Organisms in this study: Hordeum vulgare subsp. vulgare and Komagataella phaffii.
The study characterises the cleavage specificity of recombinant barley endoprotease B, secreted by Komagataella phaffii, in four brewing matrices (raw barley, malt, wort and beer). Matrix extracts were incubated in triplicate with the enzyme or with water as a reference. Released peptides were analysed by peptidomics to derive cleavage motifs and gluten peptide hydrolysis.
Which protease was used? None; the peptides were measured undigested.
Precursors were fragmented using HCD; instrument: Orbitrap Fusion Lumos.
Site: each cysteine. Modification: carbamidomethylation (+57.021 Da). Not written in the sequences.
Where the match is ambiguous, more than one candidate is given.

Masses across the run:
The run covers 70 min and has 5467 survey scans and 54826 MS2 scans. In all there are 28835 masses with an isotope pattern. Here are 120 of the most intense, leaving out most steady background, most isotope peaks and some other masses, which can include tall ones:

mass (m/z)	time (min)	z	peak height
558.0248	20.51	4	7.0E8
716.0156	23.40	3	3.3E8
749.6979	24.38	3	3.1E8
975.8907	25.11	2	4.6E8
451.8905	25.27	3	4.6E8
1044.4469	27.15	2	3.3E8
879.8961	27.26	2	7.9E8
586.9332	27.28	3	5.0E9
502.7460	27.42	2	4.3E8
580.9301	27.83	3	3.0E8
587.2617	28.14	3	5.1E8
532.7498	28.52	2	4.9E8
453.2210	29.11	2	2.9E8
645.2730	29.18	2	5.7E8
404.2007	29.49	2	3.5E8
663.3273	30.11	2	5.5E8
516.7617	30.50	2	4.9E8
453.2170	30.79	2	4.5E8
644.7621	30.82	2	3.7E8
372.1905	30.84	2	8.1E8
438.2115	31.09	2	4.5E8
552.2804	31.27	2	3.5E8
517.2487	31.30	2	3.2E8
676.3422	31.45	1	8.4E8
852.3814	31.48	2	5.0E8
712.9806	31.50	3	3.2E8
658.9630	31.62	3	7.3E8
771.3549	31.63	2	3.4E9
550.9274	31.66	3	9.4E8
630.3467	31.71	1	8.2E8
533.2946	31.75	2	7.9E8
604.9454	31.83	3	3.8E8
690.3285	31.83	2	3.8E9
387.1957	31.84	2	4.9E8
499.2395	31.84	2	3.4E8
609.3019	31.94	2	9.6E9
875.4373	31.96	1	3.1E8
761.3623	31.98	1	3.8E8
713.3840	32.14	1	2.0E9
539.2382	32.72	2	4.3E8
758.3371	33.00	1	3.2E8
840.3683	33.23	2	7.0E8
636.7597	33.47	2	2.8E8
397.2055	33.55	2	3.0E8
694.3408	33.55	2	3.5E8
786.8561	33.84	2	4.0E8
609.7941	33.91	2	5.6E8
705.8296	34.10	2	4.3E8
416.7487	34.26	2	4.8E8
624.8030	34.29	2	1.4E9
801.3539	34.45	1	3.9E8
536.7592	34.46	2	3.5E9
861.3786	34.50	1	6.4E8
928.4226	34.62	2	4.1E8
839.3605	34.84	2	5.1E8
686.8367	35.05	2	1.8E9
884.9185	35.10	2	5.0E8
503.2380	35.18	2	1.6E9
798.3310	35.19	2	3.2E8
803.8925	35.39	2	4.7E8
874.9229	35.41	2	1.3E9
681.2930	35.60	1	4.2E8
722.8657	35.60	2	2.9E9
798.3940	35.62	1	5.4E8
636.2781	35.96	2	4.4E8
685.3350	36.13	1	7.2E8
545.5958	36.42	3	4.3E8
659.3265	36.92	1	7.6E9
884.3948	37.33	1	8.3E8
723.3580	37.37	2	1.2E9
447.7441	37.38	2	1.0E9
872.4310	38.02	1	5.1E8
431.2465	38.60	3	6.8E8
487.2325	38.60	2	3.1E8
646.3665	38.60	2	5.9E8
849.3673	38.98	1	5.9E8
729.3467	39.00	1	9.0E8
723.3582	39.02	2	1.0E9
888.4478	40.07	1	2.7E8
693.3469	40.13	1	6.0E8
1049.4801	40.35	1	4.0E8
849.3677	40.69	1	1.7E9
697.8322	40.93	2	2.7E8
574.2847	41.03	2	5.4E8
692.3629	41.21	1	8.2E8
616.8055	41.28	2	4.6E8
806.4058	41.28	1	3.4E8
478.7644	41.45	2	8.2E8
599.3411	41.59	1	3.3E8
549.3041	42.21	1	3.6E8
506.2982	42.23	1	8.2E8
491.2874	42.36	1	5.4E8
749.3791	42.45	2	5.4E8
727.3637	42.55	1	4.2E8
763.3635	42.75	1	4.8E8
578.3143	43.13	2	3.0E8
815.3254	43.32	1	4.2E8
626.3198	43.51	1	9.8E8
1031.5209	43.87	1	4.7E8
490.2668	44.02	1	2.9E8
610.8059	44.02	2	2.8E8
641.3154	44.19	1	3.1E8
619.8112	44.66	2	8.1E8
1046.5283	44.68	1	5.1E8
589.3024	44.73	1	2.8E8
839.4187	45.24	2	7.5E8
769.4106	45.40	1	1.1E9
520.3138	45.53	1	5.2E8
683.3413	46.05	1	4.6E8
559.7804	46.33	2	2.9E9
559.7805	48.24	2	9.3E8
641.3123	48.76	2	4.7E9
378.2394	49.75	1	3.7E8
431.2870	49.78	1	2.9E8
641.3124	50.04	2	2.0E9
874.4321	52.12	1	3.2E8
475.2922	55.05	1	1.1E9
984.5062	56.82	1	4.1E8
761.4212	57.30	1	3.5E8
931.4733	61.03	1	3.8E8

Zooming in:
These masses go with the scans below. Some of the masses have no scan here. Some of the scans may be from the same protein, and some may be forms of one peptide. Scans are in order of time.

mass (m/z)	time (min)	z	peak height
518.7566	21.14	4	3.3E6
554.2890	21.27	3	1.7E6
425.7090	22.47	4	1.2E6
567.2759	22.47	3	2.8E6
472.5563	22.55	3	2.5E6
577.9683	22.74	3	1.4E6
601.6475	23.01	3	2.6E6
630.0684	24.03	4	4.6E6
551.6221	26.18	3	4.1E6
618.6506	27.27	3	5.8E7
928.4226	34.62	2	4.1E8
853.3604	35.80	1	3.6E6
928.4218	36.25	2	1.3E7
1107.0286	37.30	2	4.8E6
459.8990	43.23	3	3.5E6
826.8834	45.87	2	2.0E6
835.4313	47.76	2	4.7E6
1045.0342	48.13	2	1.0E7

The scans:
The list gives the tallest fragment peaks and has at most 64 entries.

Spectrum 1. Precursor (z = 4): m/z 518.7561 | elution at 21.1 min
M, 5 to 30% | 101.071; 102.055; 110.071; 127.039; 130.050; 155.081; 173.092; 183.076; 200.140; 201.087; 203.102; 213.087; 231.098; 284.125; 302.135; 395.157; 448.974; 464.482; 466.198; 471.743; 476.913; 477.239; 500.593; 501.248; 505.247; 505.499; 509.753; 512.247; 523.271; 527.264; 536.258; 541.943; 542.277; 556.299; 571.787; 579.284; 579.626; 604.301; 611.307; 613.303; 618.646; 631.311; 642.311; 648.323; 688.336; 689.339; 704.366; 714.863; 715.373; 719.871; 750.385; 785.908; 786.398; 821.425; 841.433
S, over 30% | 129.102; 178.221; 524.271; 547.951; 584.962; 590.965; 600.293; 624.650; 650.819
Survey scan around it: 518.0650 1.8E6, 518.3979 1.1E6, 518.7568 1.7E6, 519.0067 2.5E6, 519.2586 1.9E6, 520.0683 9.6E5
Peptide matches:
1. EATEAAAKTGAETHERSKQG: 0.99
Peak labels: y6 704.366, y7 841.433, y8++ 471.743, y9++ 536.258, y10++ 571.787, y11++ 600.293, y12++ 650.819, y13++ 714.863, y13+++ 476.913, y14++ 750.385, y14+++ 500.593, y15++ 785.908, y15+++ 524.271, y16++ 821.425, y16+++ 547.951, y17+++ 590.965, y18+++ 624.650, y19+++ 648.323, b2 201.087, b3 302.135, b11++ 501.248, y9-H2O++ 527.264, y12-NH3++ 642.311, b2-H2O 183.076, b3-H2O 284.125, a1 102.055, a2 173.092, int AK 200.140, int TE-CO 203.102, int TE-H2O 213.087, int TE 231.098, immonium Q 101.071, immonium H 110.071

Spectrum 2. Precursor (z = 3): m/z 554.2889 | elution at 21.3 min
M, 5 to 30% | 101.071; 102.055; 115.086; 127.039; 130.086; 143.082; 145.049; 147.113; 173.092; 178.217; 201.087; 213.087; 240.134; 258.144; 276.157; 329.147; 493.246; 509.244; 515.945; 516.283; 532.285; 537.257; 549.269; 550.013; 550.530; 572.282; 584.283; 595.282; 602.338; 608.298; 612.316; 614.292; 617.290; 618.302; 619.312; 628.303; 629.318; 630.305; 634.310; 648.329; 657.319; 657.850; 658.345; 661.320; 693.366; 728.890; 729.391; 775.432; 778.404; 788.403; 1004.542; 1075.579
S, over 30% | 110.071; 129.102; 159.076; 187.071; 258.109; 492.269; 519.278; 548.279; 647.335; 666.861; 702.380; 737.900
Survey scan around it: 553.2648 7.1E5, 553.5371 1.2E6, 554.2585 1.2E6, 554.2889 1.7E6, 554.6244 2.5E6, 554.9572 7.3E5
Peptide matches:
1. DAAAEKAGTAKQATAEK: 0.99
Peak labels: y1 147.113, y2 276.157, y5 519.278, y6 647.335, y7 775.432, y10 1004.542, y11 1075.579, y12++ 602.338, y13++ 666.861, y14++ 702.380, y15++ 737.900, y15+++ 492.269, y16+++ 515.945, b2 187.071, b3 258.109, b4 329.147, b7 657.319, y1-H2O 129.102, y1-NH3 130.086, y2-H2O 258.144, y6-H2O 629.318, y6-NH3 630.305, y13-H2O++ 657.850, y13-NH3++ 658.345, y15-H2O++ 728.890, y15-NH3++ 729.391, a2 159.076, p-H2O+++ 548.279, int AA-CO 115.086, int AA 143.082, int TA 173.092, int AE 201.087, immonium Q 101.071, immonium E 102.055, y16+++ 13C 516.283

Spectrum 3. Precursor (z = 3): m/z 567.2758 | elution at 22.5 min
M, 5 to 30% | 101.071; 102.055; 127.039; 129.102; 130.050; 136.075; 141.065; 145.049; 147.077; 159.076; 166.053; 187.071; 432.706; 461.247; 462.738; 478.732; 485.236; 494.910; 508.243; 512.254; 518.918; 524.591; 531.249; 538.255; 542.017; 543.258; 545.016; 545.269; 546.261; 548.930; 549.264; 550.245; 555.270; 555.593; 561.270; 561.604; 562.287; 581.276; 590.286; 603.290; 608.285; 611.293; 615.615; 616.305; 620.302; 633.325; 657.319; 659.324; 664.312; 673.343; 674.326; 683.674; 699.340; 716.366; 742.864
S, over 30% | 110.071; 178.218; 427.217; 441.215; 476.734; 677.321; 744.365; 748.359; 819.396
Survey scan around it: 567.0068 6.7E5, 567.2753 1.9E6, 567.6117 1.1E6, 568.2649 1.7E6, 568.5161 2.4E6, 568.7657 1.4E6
Peptide matches:
1. SARETAQHAASETGRQ: 0.99
Peak labels: y1 147.077, y4 461.247, y5 590.286, y6 677.321, y7 748.359, y8 819.396, y9++ 478.732, b2 159.076, b5 545.269, b6 616.305, b7 744.365, b8++ 441.215, b9++ 476.734, b10++ 512.254, y1-NH3 130.050, b2-H2O 141.065, b8-NH3++ 432.706, a7 716.366, p-H2O+++ 561.270, p-NH3+++ 561.604, immonium Q 101.071, immonium E 102.055, immonium H 110.071

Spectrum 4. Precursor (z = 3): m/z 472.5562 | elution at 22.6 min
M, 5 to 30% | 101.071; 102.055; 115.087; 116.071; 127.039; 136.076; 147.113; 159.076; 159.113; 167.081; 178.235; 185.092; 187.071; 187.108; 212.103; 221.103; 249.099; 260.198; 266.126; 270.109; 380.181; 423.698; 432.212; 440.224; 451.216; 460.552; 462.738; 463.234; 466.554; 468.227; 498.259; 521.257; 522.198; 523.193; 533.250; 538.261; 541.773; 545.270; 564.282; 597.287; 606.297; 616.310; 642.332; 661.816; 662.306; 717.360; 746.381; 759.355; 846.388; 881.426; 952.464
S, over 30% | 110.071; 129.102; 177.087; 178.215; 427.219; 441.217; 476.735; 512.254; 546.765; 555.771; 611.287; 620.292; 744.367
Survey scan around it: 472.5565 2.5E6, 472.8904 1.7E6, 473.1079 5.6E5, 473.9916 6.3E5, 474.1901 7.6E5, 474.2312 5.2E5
Against scan 3, the neutral mass is about 284.16 Da lighter. Shared peaks include scan 3's b2, b5, b6, b7, b8++, b9++ and b10++. Shifted by that mass: scan 3's y4 to 177.087 (y2 here).
Peptide matches:
1. SARETAQHAASETG: 0.99
Peak labels: y2 177.087, b2 159.076, b5 545.270, b6 616.310, b7 744.367, b8 881.426, b8++ 441.217, b9 952.464, b9++ 476.735, b10++ 512.254, b11++ 555.771, b12++ 620.292, b8-H2O++ 432.212, b9-NH3++ 468.227, b11-H2O++ 546.765, b12-H2O++ 611.287, b13-H2O++ 661.816, b13-NH3++ 662.306, p-H2O+++ 466.554, int QH 266.126, immonium Q 101.071, immonium E 102.055, immonium H 110.071

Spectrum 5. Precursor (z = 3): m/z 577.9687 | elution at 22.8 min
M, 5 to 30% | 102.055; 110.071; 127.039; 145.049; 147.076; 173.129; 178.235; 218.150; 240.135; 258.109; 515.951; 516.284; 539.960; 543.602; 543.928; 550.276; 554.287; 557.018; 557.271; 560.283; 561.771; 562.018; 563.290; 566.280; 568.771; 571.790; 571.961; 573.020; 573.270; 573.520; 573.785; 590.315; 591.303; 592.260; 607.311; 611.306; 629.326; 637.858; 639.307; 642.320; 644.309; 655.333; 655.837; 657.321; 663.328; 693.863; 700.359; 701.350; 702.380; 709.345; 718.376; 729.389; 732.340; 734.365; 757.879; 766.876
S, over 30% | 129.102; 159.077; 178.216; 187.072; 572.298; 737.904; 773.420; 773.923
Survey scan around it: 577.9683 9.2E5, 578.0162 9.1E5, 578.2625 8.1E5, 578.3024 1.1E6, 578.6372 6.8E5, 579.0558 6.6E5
Against scan 2, this peptide measures about 71.04 Da heavier. The peaks in common include scan 2's b2, b3 and b7. Moved by the same mass, divided by the ion's charge: that scan's y1 to 218.150 (y2 here), y5 to 590.315 (y6 here), y6 to 718.376 (y7 here), y12++ to 637.858 (y13++ here), y13++ to 702.380 (y14++ here).
Peptide matches:
1. DAAAEKAGTAKQATAEKA: 0.99
Peak labels: y2 218.150, y6 590.315, y7 718.376, y13++ 637.858, y14++ 702.380, y15++ 737.904, y16++ 773.420, y16+++ 515.951, b2 187.072, b3 258.109, b7 657.321, b12++ 571.790, b13++ 607.311, b16++ 757.879, y7-H2O 700.359, y7-NH3 701.350, y14-NH3++ 693.863, y15-NH3++ 729.389, b7-H2O 639.307, a2 159.077, a7 629.326, p-H2O+++ 571.961, p-NH3+++ 572.298, immonium E 102.055, y16+++ 13C 516.284, y16++ 13C 773.923

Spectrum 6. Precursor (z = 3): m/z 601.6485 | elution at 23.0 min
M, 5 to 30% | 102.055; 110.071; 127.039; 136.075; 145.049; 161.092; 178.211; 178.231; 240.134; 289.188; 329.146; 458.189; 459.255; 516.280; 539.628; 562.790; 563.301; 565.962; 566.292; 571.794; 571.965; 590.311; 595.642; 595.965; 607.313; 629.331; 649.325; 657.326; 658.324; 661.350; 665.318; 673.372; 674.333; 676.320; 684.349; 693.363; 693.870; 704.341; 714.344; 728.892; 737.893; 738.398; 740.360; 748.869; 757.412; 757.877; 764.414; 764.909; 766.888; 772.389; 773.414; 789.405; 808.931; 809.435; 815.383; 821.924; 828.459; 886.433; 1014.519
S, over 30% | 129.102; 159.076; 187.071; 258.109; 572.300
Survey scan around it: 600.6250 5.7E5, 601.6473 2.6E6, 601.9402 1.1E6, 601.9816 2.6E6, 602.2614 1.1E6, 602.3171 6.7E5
Relative to scan 5, this peptide measures about 71.04 Da heavier. Shared peaks include that scan's b2, b3, b7, b12++, b13++ and b16++. Moved by the same mass, divided by the ion's charge: that scan's y2 to 289.188 (y3 here), y6 to 661.350 (y7 here), y7 to 789.405 (y8 here), y13++ to 673.372 (y14++ here), y14++ to 737.893 (y15++ here).
Peptide matches:
1. DAAAEKAGTAKQATAEKAA: 0.99
Peak labels: y2 161.092, y3 289.188, y6 590.311, y7 661.350, y8 789.405, y9++ 459.255, y14++ 673.372, y15++ 737.893, y16++ 773.414, y17++ 808.931, y17+++ 539.628, y18+++ 563.301, b2 187.071, b3 258.109, b4 329.146, b5 458.189, b7 657.326, b8 714.344, b9 815.383, b10 886.433, b11 1014.519, b12++ 571.794, b13++ 607.313, b15++ 693.363, b16++ 757.877, b17++ 821.924, y6-H2O 572.300, y8-NH3 772.389, y15-H2O++ 728.892, y16-H2O++ 764.414, y16-NH3++ 764.909, b12-H2O++ 562.790, b14-NH3++ 649.325, b15-H2O++ 684.349, b16-H2O++ 748.869, a2 159.076, p-H2O+++ 595.642, p-NH3+++ 595.965, immonium E 102.055, b15++ 13C 693.870, y15++ 13C 738.398, y17++ 13C 809.435

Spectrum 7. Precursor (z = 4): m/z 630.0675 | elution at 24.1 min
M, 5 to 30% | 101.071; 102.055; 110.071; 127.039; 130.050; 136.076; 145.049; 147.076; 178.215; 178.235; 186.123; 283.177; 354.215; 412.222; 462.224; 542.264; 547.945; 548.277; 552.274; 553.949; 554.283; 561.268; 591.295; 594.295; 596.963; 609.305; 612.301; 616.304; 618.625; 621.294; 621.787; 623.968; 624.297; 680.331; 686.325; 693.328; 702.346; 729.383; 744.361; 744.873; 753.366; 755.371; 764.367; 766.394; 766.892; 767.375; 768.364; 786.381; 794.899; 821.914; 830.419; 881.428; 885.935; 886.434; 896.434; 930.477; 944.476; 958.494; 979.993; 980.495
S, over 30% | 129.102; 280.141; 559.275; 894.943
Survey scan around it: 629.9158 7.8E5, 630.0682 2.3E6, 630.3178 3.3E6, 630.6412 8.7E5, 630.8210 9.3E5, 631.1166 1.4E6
Peptide matches:
1. KTTREAAEAKTTQDGAEVAPGKEE: 0.90
Peak labels: y4 462.224, y5 559.275, y5++ 280.141, y7 729.383, b9 958.494, b14++ 766.394, b15++ 794.899, b16++ 830.419, b16+++ 553.949, b17++ 894.943, b17+++ 596.963, b18++ 944.476, b19++ 979.993, y1-H2O 130.050, y6-H2O 612.301, b15-NH3++ 786.381, b16-NH3++ 821.914, b17-H2O++ 885.935, b17-NH3++ 886.434, int GK 186.123, int PGK 283.177, int APGK 354.215, int PGKE 412.222, immonium Q 101.071, immonium E 102.055, b16+++ 13C 554.283, b14++ 13C 766.892, b19++ 13C 980.495

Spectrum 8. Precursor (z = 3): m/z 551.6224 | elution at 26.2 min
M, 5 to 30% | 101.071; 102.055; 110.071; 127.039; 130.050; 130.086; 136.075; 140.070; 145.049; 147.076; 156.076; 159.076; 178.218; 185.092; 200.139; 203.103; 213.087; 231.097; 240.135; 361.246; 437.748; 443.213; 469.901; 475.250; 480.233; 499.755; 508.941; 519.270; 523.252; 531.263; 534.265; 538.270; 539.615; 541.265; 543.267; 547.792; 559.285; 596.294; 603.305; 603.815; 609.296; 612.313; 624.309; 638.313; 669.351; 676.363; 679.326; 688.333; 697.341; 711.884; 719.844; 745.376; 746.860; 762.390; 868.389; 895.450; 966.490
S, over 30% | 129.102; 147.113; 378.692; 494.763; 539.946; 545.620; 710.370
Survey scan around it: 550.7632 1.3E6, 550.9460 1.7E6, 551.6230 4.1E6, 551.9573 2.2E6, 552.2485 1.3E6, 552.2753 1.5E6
Peptide matches:
1. ETAKEKAGQGYETLK: 0.99
Peak labels: y1 147.113, y3 361.246, y6 710.370, y8 895.450, y9 966.490, y10++ 547.792, y11++ 612.313, y12++ 676.363, y13++ 711.884, b2 231.097, b13++ 697.341, y1-H2O 129.102, y1-NH3 130.086, y11-H2O++ 603.305, b2-H2O 213.087, b5-H2O 541.265, b6-H2O 669.351, b13-H2O++ 688.333, a1 102.055, a2 203.103, p-H2O+++ 545.620, int AK 200.139, immonium Q 101.071, immonium Y 136.075

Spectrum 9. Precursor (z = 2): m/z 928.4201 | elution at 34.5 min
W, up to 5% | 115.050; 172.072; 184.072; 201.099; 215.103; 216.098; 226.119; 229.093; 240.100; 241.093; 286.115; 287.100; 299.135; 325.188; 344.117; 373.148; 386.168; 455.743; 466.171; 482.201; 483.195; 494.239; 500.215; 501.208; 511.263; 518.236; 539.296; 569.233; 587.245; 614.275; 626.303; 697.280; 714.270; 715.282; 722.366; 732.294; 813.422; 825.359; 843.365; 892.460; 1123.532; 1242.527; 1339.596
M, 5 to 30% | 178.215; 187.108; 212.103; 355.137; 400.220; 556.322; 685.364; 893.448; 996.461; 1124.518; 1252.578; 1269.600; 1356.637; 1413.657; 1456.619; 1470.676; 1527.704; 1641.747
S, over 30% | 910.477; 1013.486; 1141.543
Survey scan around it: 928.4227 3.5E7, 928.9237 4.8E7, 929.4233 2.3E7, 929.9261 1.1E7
Peptide matches:
1. DVGGGGGSQQCPQERPNL: 0.90
Peak labels: y8 1013.486, y9 1141.543, y10 1269.600, y11 1356.637, y12 1413.657, y13 1470.676, y14 1527.704, y16 1641.747, b2 215.103, b5 386.168, b7 500.215, b8 587.245, b10 843.365, y3-H2O 325.188, y8-NH3 996.461, y9-H2O 1123.532, y9-NH3 1124.518, y10-NH3 1252.578, y10-H2O++ 626.303, y11-NH3 1339.596, b7-H2O 482.201, b8-H2O 569.233, b10-H2O 825.359, a2 187.108, int GG 115.050, int GGG 172.072, int PN 212.103, int SQ 216.098, int PQ 226.119, int GGGG 229.093, int PQER 511.263

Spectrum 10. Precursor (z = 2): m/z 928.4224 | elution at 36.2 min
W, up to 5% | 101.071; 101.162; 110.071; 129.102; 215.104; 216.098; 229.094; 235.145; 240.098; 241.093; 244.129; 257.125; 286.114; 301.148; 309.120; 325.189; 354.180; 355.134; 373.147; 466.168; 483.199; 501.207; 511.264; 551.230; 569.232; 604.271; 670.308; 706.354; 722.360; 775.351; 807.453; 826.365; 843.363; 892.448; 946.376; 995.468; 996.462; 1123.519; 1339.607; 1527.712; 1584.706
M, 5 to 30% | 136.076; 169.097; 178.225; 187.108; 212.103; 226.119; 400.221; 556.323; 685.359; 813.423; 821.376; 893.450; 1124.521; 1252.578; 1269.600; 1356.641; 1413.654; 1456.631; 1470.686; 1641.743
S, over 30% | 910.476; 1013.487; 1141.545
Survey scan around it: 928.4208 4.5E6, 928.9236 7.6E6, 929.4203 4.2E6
The same precursor as scan 9, but 2 min later. Shared peaks include scan 9's y8, y9, y10, y11, y12, y13, y14 and y16.
Peptide matches:
1. DVGGGGGSQQCPQERPNL: 0.98
Peak labels: y8 1013.487, y9 1141.545, y10 1269.600, y11 1356.641, y12 1413.654, y13 1470.686, y14 1527.712, y15 1584.706, y16 1641.743, y16++ 821.376, b2 215.104, b10 843.363, y3-H2O 325.189, y8-H2O 995.468, y8-NH3 996.462, y9-H2O 1123.519, y9-NH3 1124.521, y10-NH3 1252.578, y11-NH3 1339.607, y11-NH3++ 670.308, b8-H2O 569.232, a2 187.108, a3 244.129, int PN 212.103, int SQ 216.098, int PQ 226.119, int GGGG 229.094, int QQ 257.125, int PQER 511.264, int PQERPN 722.360, immonium Q 101.071

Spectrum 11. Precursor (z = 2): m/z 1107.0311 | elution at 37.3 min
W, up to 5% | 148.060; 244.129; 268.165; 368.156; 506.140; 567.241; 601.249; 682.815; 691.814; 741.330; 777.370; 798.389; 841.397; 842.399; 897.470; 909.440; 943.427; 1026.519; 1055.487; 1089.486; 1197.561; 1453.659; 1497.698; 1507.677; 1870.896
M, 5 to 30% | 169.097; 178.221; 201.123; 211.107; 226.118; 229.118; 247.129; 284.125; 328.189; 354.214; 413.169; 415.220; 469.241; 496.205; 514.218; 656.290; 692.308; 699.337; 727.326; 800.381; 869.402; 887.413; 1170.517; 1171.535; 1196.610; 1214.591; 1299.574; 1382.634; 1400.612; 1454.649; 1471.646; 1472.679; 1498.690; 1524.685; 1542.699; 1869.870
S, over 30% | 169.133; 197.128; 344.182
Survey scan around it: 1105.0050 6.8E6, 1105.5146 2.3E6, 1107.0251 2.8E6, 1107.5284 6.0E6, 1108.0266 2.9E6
Peptide matches:
1. EVVPQKDTETSPADETAAPVE: 0.99
Peak labels: y1 148.060, y2 247.129, y3 344.182, y4 415.220, y18++ 943.427, b2 229.118, b3 328.189, b8 897.470, b9 1026.519, b11 1214.591, b14 1497.698, b18 1869.870, b2-H2O 211.107, b11-NH3 1197.561, a2 201.123, int TAA-H2O 226.118, int TAA 244.129, int APV 268.165, int PAD 284.125, int PQK 354.214, int PADE 413.169, int PQKD 469.241, int PADET 514.218, b14 13C 1498.690

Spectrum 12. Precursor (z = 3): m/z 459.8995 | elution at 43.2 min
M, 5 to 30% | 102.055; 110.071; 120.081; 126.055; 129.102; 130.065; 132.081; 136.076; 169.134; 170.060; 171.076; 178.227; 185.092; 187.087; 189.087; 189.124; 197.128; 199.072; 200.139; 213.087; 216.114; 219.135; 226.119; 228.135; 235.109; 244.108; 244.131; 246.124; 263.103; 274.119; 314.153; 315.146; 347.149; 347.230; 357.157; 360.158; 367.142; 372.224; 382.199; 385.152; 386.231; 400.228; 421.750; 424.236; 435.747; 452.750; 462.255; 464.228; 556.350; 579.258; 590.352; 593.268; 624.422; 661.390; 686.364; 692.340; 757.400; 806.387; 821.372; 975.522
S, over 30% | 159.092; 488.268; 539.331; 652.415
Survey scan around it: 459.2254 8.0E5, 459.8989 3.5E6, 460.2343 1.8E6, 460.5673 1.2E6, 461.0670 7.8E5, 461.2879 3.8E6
Peptide matches:
1. ESWAGWAKDKIS: 0.99
Peak labels: y2 219.135, y3 347.230, y4 462.255, y5 590.352, y6 661.390, y7++ 424.236, y8++ 452.750, y9 975.522, y9++ 488.268, b2-H2O 199.072, b3-H2O 385.152, a1 102.055, a2 189.087, int WAG 315.146, int KDK 372.224, immonium W 159.092

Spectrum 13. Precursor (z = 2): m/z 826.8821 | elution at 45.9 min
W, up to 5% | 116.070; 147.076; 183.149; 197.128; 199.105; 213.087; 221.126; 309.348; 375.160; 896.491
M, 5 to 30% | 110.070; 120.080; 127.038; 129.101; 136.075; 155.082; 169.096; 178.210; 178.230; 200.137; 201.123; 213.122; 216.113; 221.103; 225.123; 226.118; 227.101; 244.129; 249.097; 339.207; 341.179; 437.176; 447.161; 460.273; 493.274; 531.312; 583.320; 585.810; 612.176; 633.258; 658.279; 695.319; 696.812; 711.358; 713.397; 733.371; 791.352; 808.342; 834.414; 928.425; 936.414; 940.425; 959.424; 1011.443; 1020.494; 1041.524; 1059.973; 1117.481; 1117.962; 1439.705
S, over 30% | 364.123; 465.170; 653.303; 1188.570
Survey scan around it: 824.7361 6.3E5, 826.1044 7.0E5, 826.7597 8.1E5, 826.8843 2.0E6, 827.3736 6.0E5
Peptide matches:
1. (-17.03)-QHDTPAWTSDAKALE: 0.99
Peak labels: y4 460.273, y5 531.312, y7 733.371, y8 834.414, y9 1020.494, y11 1188.570, b2 249.097, b3 364.123, b4 465.170, b6 633.258, b13++ 696.812, b4-H2O 447.161, a2 221.103, a4 437.176, int PAWTSD 658.279, immonium H 110.070

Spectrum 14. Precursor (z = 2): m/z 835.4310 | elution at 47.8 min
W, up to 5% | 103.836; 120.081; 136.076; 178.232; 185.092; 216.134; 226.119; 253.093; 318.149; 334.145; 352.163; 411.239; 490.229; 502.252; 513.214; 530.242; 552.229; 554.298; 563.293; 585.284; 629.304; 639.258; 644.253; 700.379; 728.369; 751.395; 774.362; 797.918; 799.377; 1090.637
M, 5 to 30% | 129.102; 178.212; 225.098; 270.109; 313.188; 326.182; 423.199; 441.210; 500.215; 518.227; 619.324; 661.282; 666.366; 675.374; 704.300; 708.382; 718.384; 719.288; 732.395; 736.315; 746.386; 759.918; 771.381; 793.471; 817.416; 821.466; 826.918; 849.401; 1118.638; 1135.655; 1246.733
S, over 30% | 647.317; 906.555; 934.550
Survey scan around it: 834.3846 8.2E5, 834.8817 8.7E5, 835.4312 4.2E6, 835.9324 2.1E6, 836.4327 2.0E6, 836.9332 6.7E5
Peptide matches:
1. (-17.03)-QIQRAQILPSKCNM: 0.90
Peak labels: y4 552.229, y5 639.258, y6 736.315, y7 849.401, b6 708.382, b7 821.466, b7++ 411.239, b8 934.550, b10 1118.638, b11 1246.733, y6-NH3 719.288, b5-NH3 563.293, a7 793.471, a8 906.555, a10 1090.637, p-NH3++ 826.918, int AQI 313.188

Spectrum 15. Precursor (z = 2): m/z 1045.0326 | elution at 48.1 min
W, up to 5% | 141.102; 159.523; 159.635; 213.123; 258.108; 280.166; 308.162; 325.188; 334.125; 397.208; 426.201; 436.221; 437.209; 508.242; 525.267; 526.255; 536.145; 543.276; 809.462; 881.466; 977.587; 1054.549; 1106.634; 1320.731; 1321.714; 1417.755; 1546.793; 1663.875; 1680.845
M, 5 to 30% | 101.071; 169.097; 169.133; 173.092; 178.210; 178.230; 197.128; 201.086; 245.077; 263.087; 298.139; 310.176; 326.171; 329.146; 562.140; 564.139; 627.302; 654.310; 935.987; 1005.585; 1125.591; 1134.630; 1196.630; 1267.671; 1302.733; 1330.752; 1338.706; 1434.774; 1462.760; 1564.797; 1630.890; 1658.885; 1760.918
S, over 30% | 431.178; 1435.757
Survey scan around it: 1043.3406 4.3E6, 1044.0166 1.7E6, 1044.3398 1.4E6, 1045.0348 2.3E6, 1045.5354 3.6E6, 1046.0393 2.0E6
Peptide matches:
1. AEQPVEPAAAATRGLPVPAED: 0.99
Peak labels: y2 263.087, y3 334.125, y4 431.178, y6 627.302, y10 1054.549, y11 1125.591, y12 1196.630, y13 1267.671, y14 1338.706, y15 1435.757, y16 1564.797, y17 1663.875, y18 1760.918, b2 201.086, b3 329.146, b4 426.201, b5 525.267, b6 654.310, b15 1462.760, b17 1658.885, y2-H2O 245.077, y15-H2O 1417.755, y16-H2O 1546.793, y19-H2O++ 935.987, b5-NH3 508.242, a2 173.092, a15 1434.774, a17 1630.890, int PA-CO 141.102, int PA 169.097, int PV-CO 169.133, int PV 197.128, int EQ 258.108, int EPA 298.139, int PVE-H2O 308.162, int QPV 325.188, int PVE 326.171, int VEPA 397.208, immonium Q 101.071

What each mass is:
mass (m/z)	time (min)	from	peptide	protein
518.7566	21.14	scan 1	EATEAAAKTGAETHERSKQG	Uncharacterized protein (A0A8I6Y1X3)
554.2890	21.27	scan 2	DAAAEKAGTAKQATAEK	Uncharacterized protein (A0A8I6Y1X3)
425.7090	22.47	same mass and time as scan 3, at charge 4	SARETAQHAASETGRQ	Uncharacterized protein (A0A8I6Y1X3)
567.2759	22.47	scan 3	SARETAQHAASETGRQ	Uncharacterized protein (A0A8I6Y1X3)
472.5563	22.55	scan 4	SARETAQHAASETG	Uncharacterized protein (A0A8I6Y1X3)
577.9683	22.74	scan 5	DAAAEKAGTAKQATAEKA	Uncharacterized protein (A0A8I6Y1X3)
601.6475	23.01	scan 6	DAAAEKAGTAKQATAEKAA	Uncharacterized protein (A0A8I6Y1X3)
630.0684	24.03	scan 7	KTTREAAEAKTTQDGAEVAPGKEE	Uncharacterized protein (A0A8I6Y1X3)
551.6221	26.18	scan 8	ETAKEKAGQGYETLK	Uncharacterized protein (A0A8I6Y1X3)
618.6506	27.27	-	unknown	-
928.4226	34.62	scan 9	DVGGGGGSQQCPQERPNL	hinb-1
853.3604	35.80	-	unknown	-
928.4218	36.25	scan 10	DVGGGGGSQQCPQERPNL	hinb-1
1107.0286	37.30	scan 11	EVVPQKDTETSPADETAAPVE	Predicted protein (F2DIN7)
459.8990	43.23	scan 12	ESWAGWAKDKIS	Uncharacterized protein (A0A8I6Y1X3)
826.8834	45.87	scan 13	(-17.03)-QHDTPAWTSDAKALE	LoxC
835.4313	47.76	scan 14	(-17.03)-QIQRAQILPSKCNM	hinb-1
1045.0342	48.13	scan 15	AEQPVEPAAAATRGLPVPAED	Predicted protein (F2EBU5)

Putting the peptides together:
- Scans 1, 2, 3, 4, 5, 6, 7, 8 and 12: 9 peptides of Uncharacterized protein (LOC123449544, A0A8I6Y1X3, Hordeum vulgare). These scans cover residues 25-60, 93-108, 162-181, 187-201 and 336-354 of its 462 residues.
- Scans 9, 10 and 14: 2 peptides of Hordoindoline-b1 (hinb-1, Q5IU18, Hordeum vulgare). These scans cover residues 29-46 and 122-135 of its 147 residues.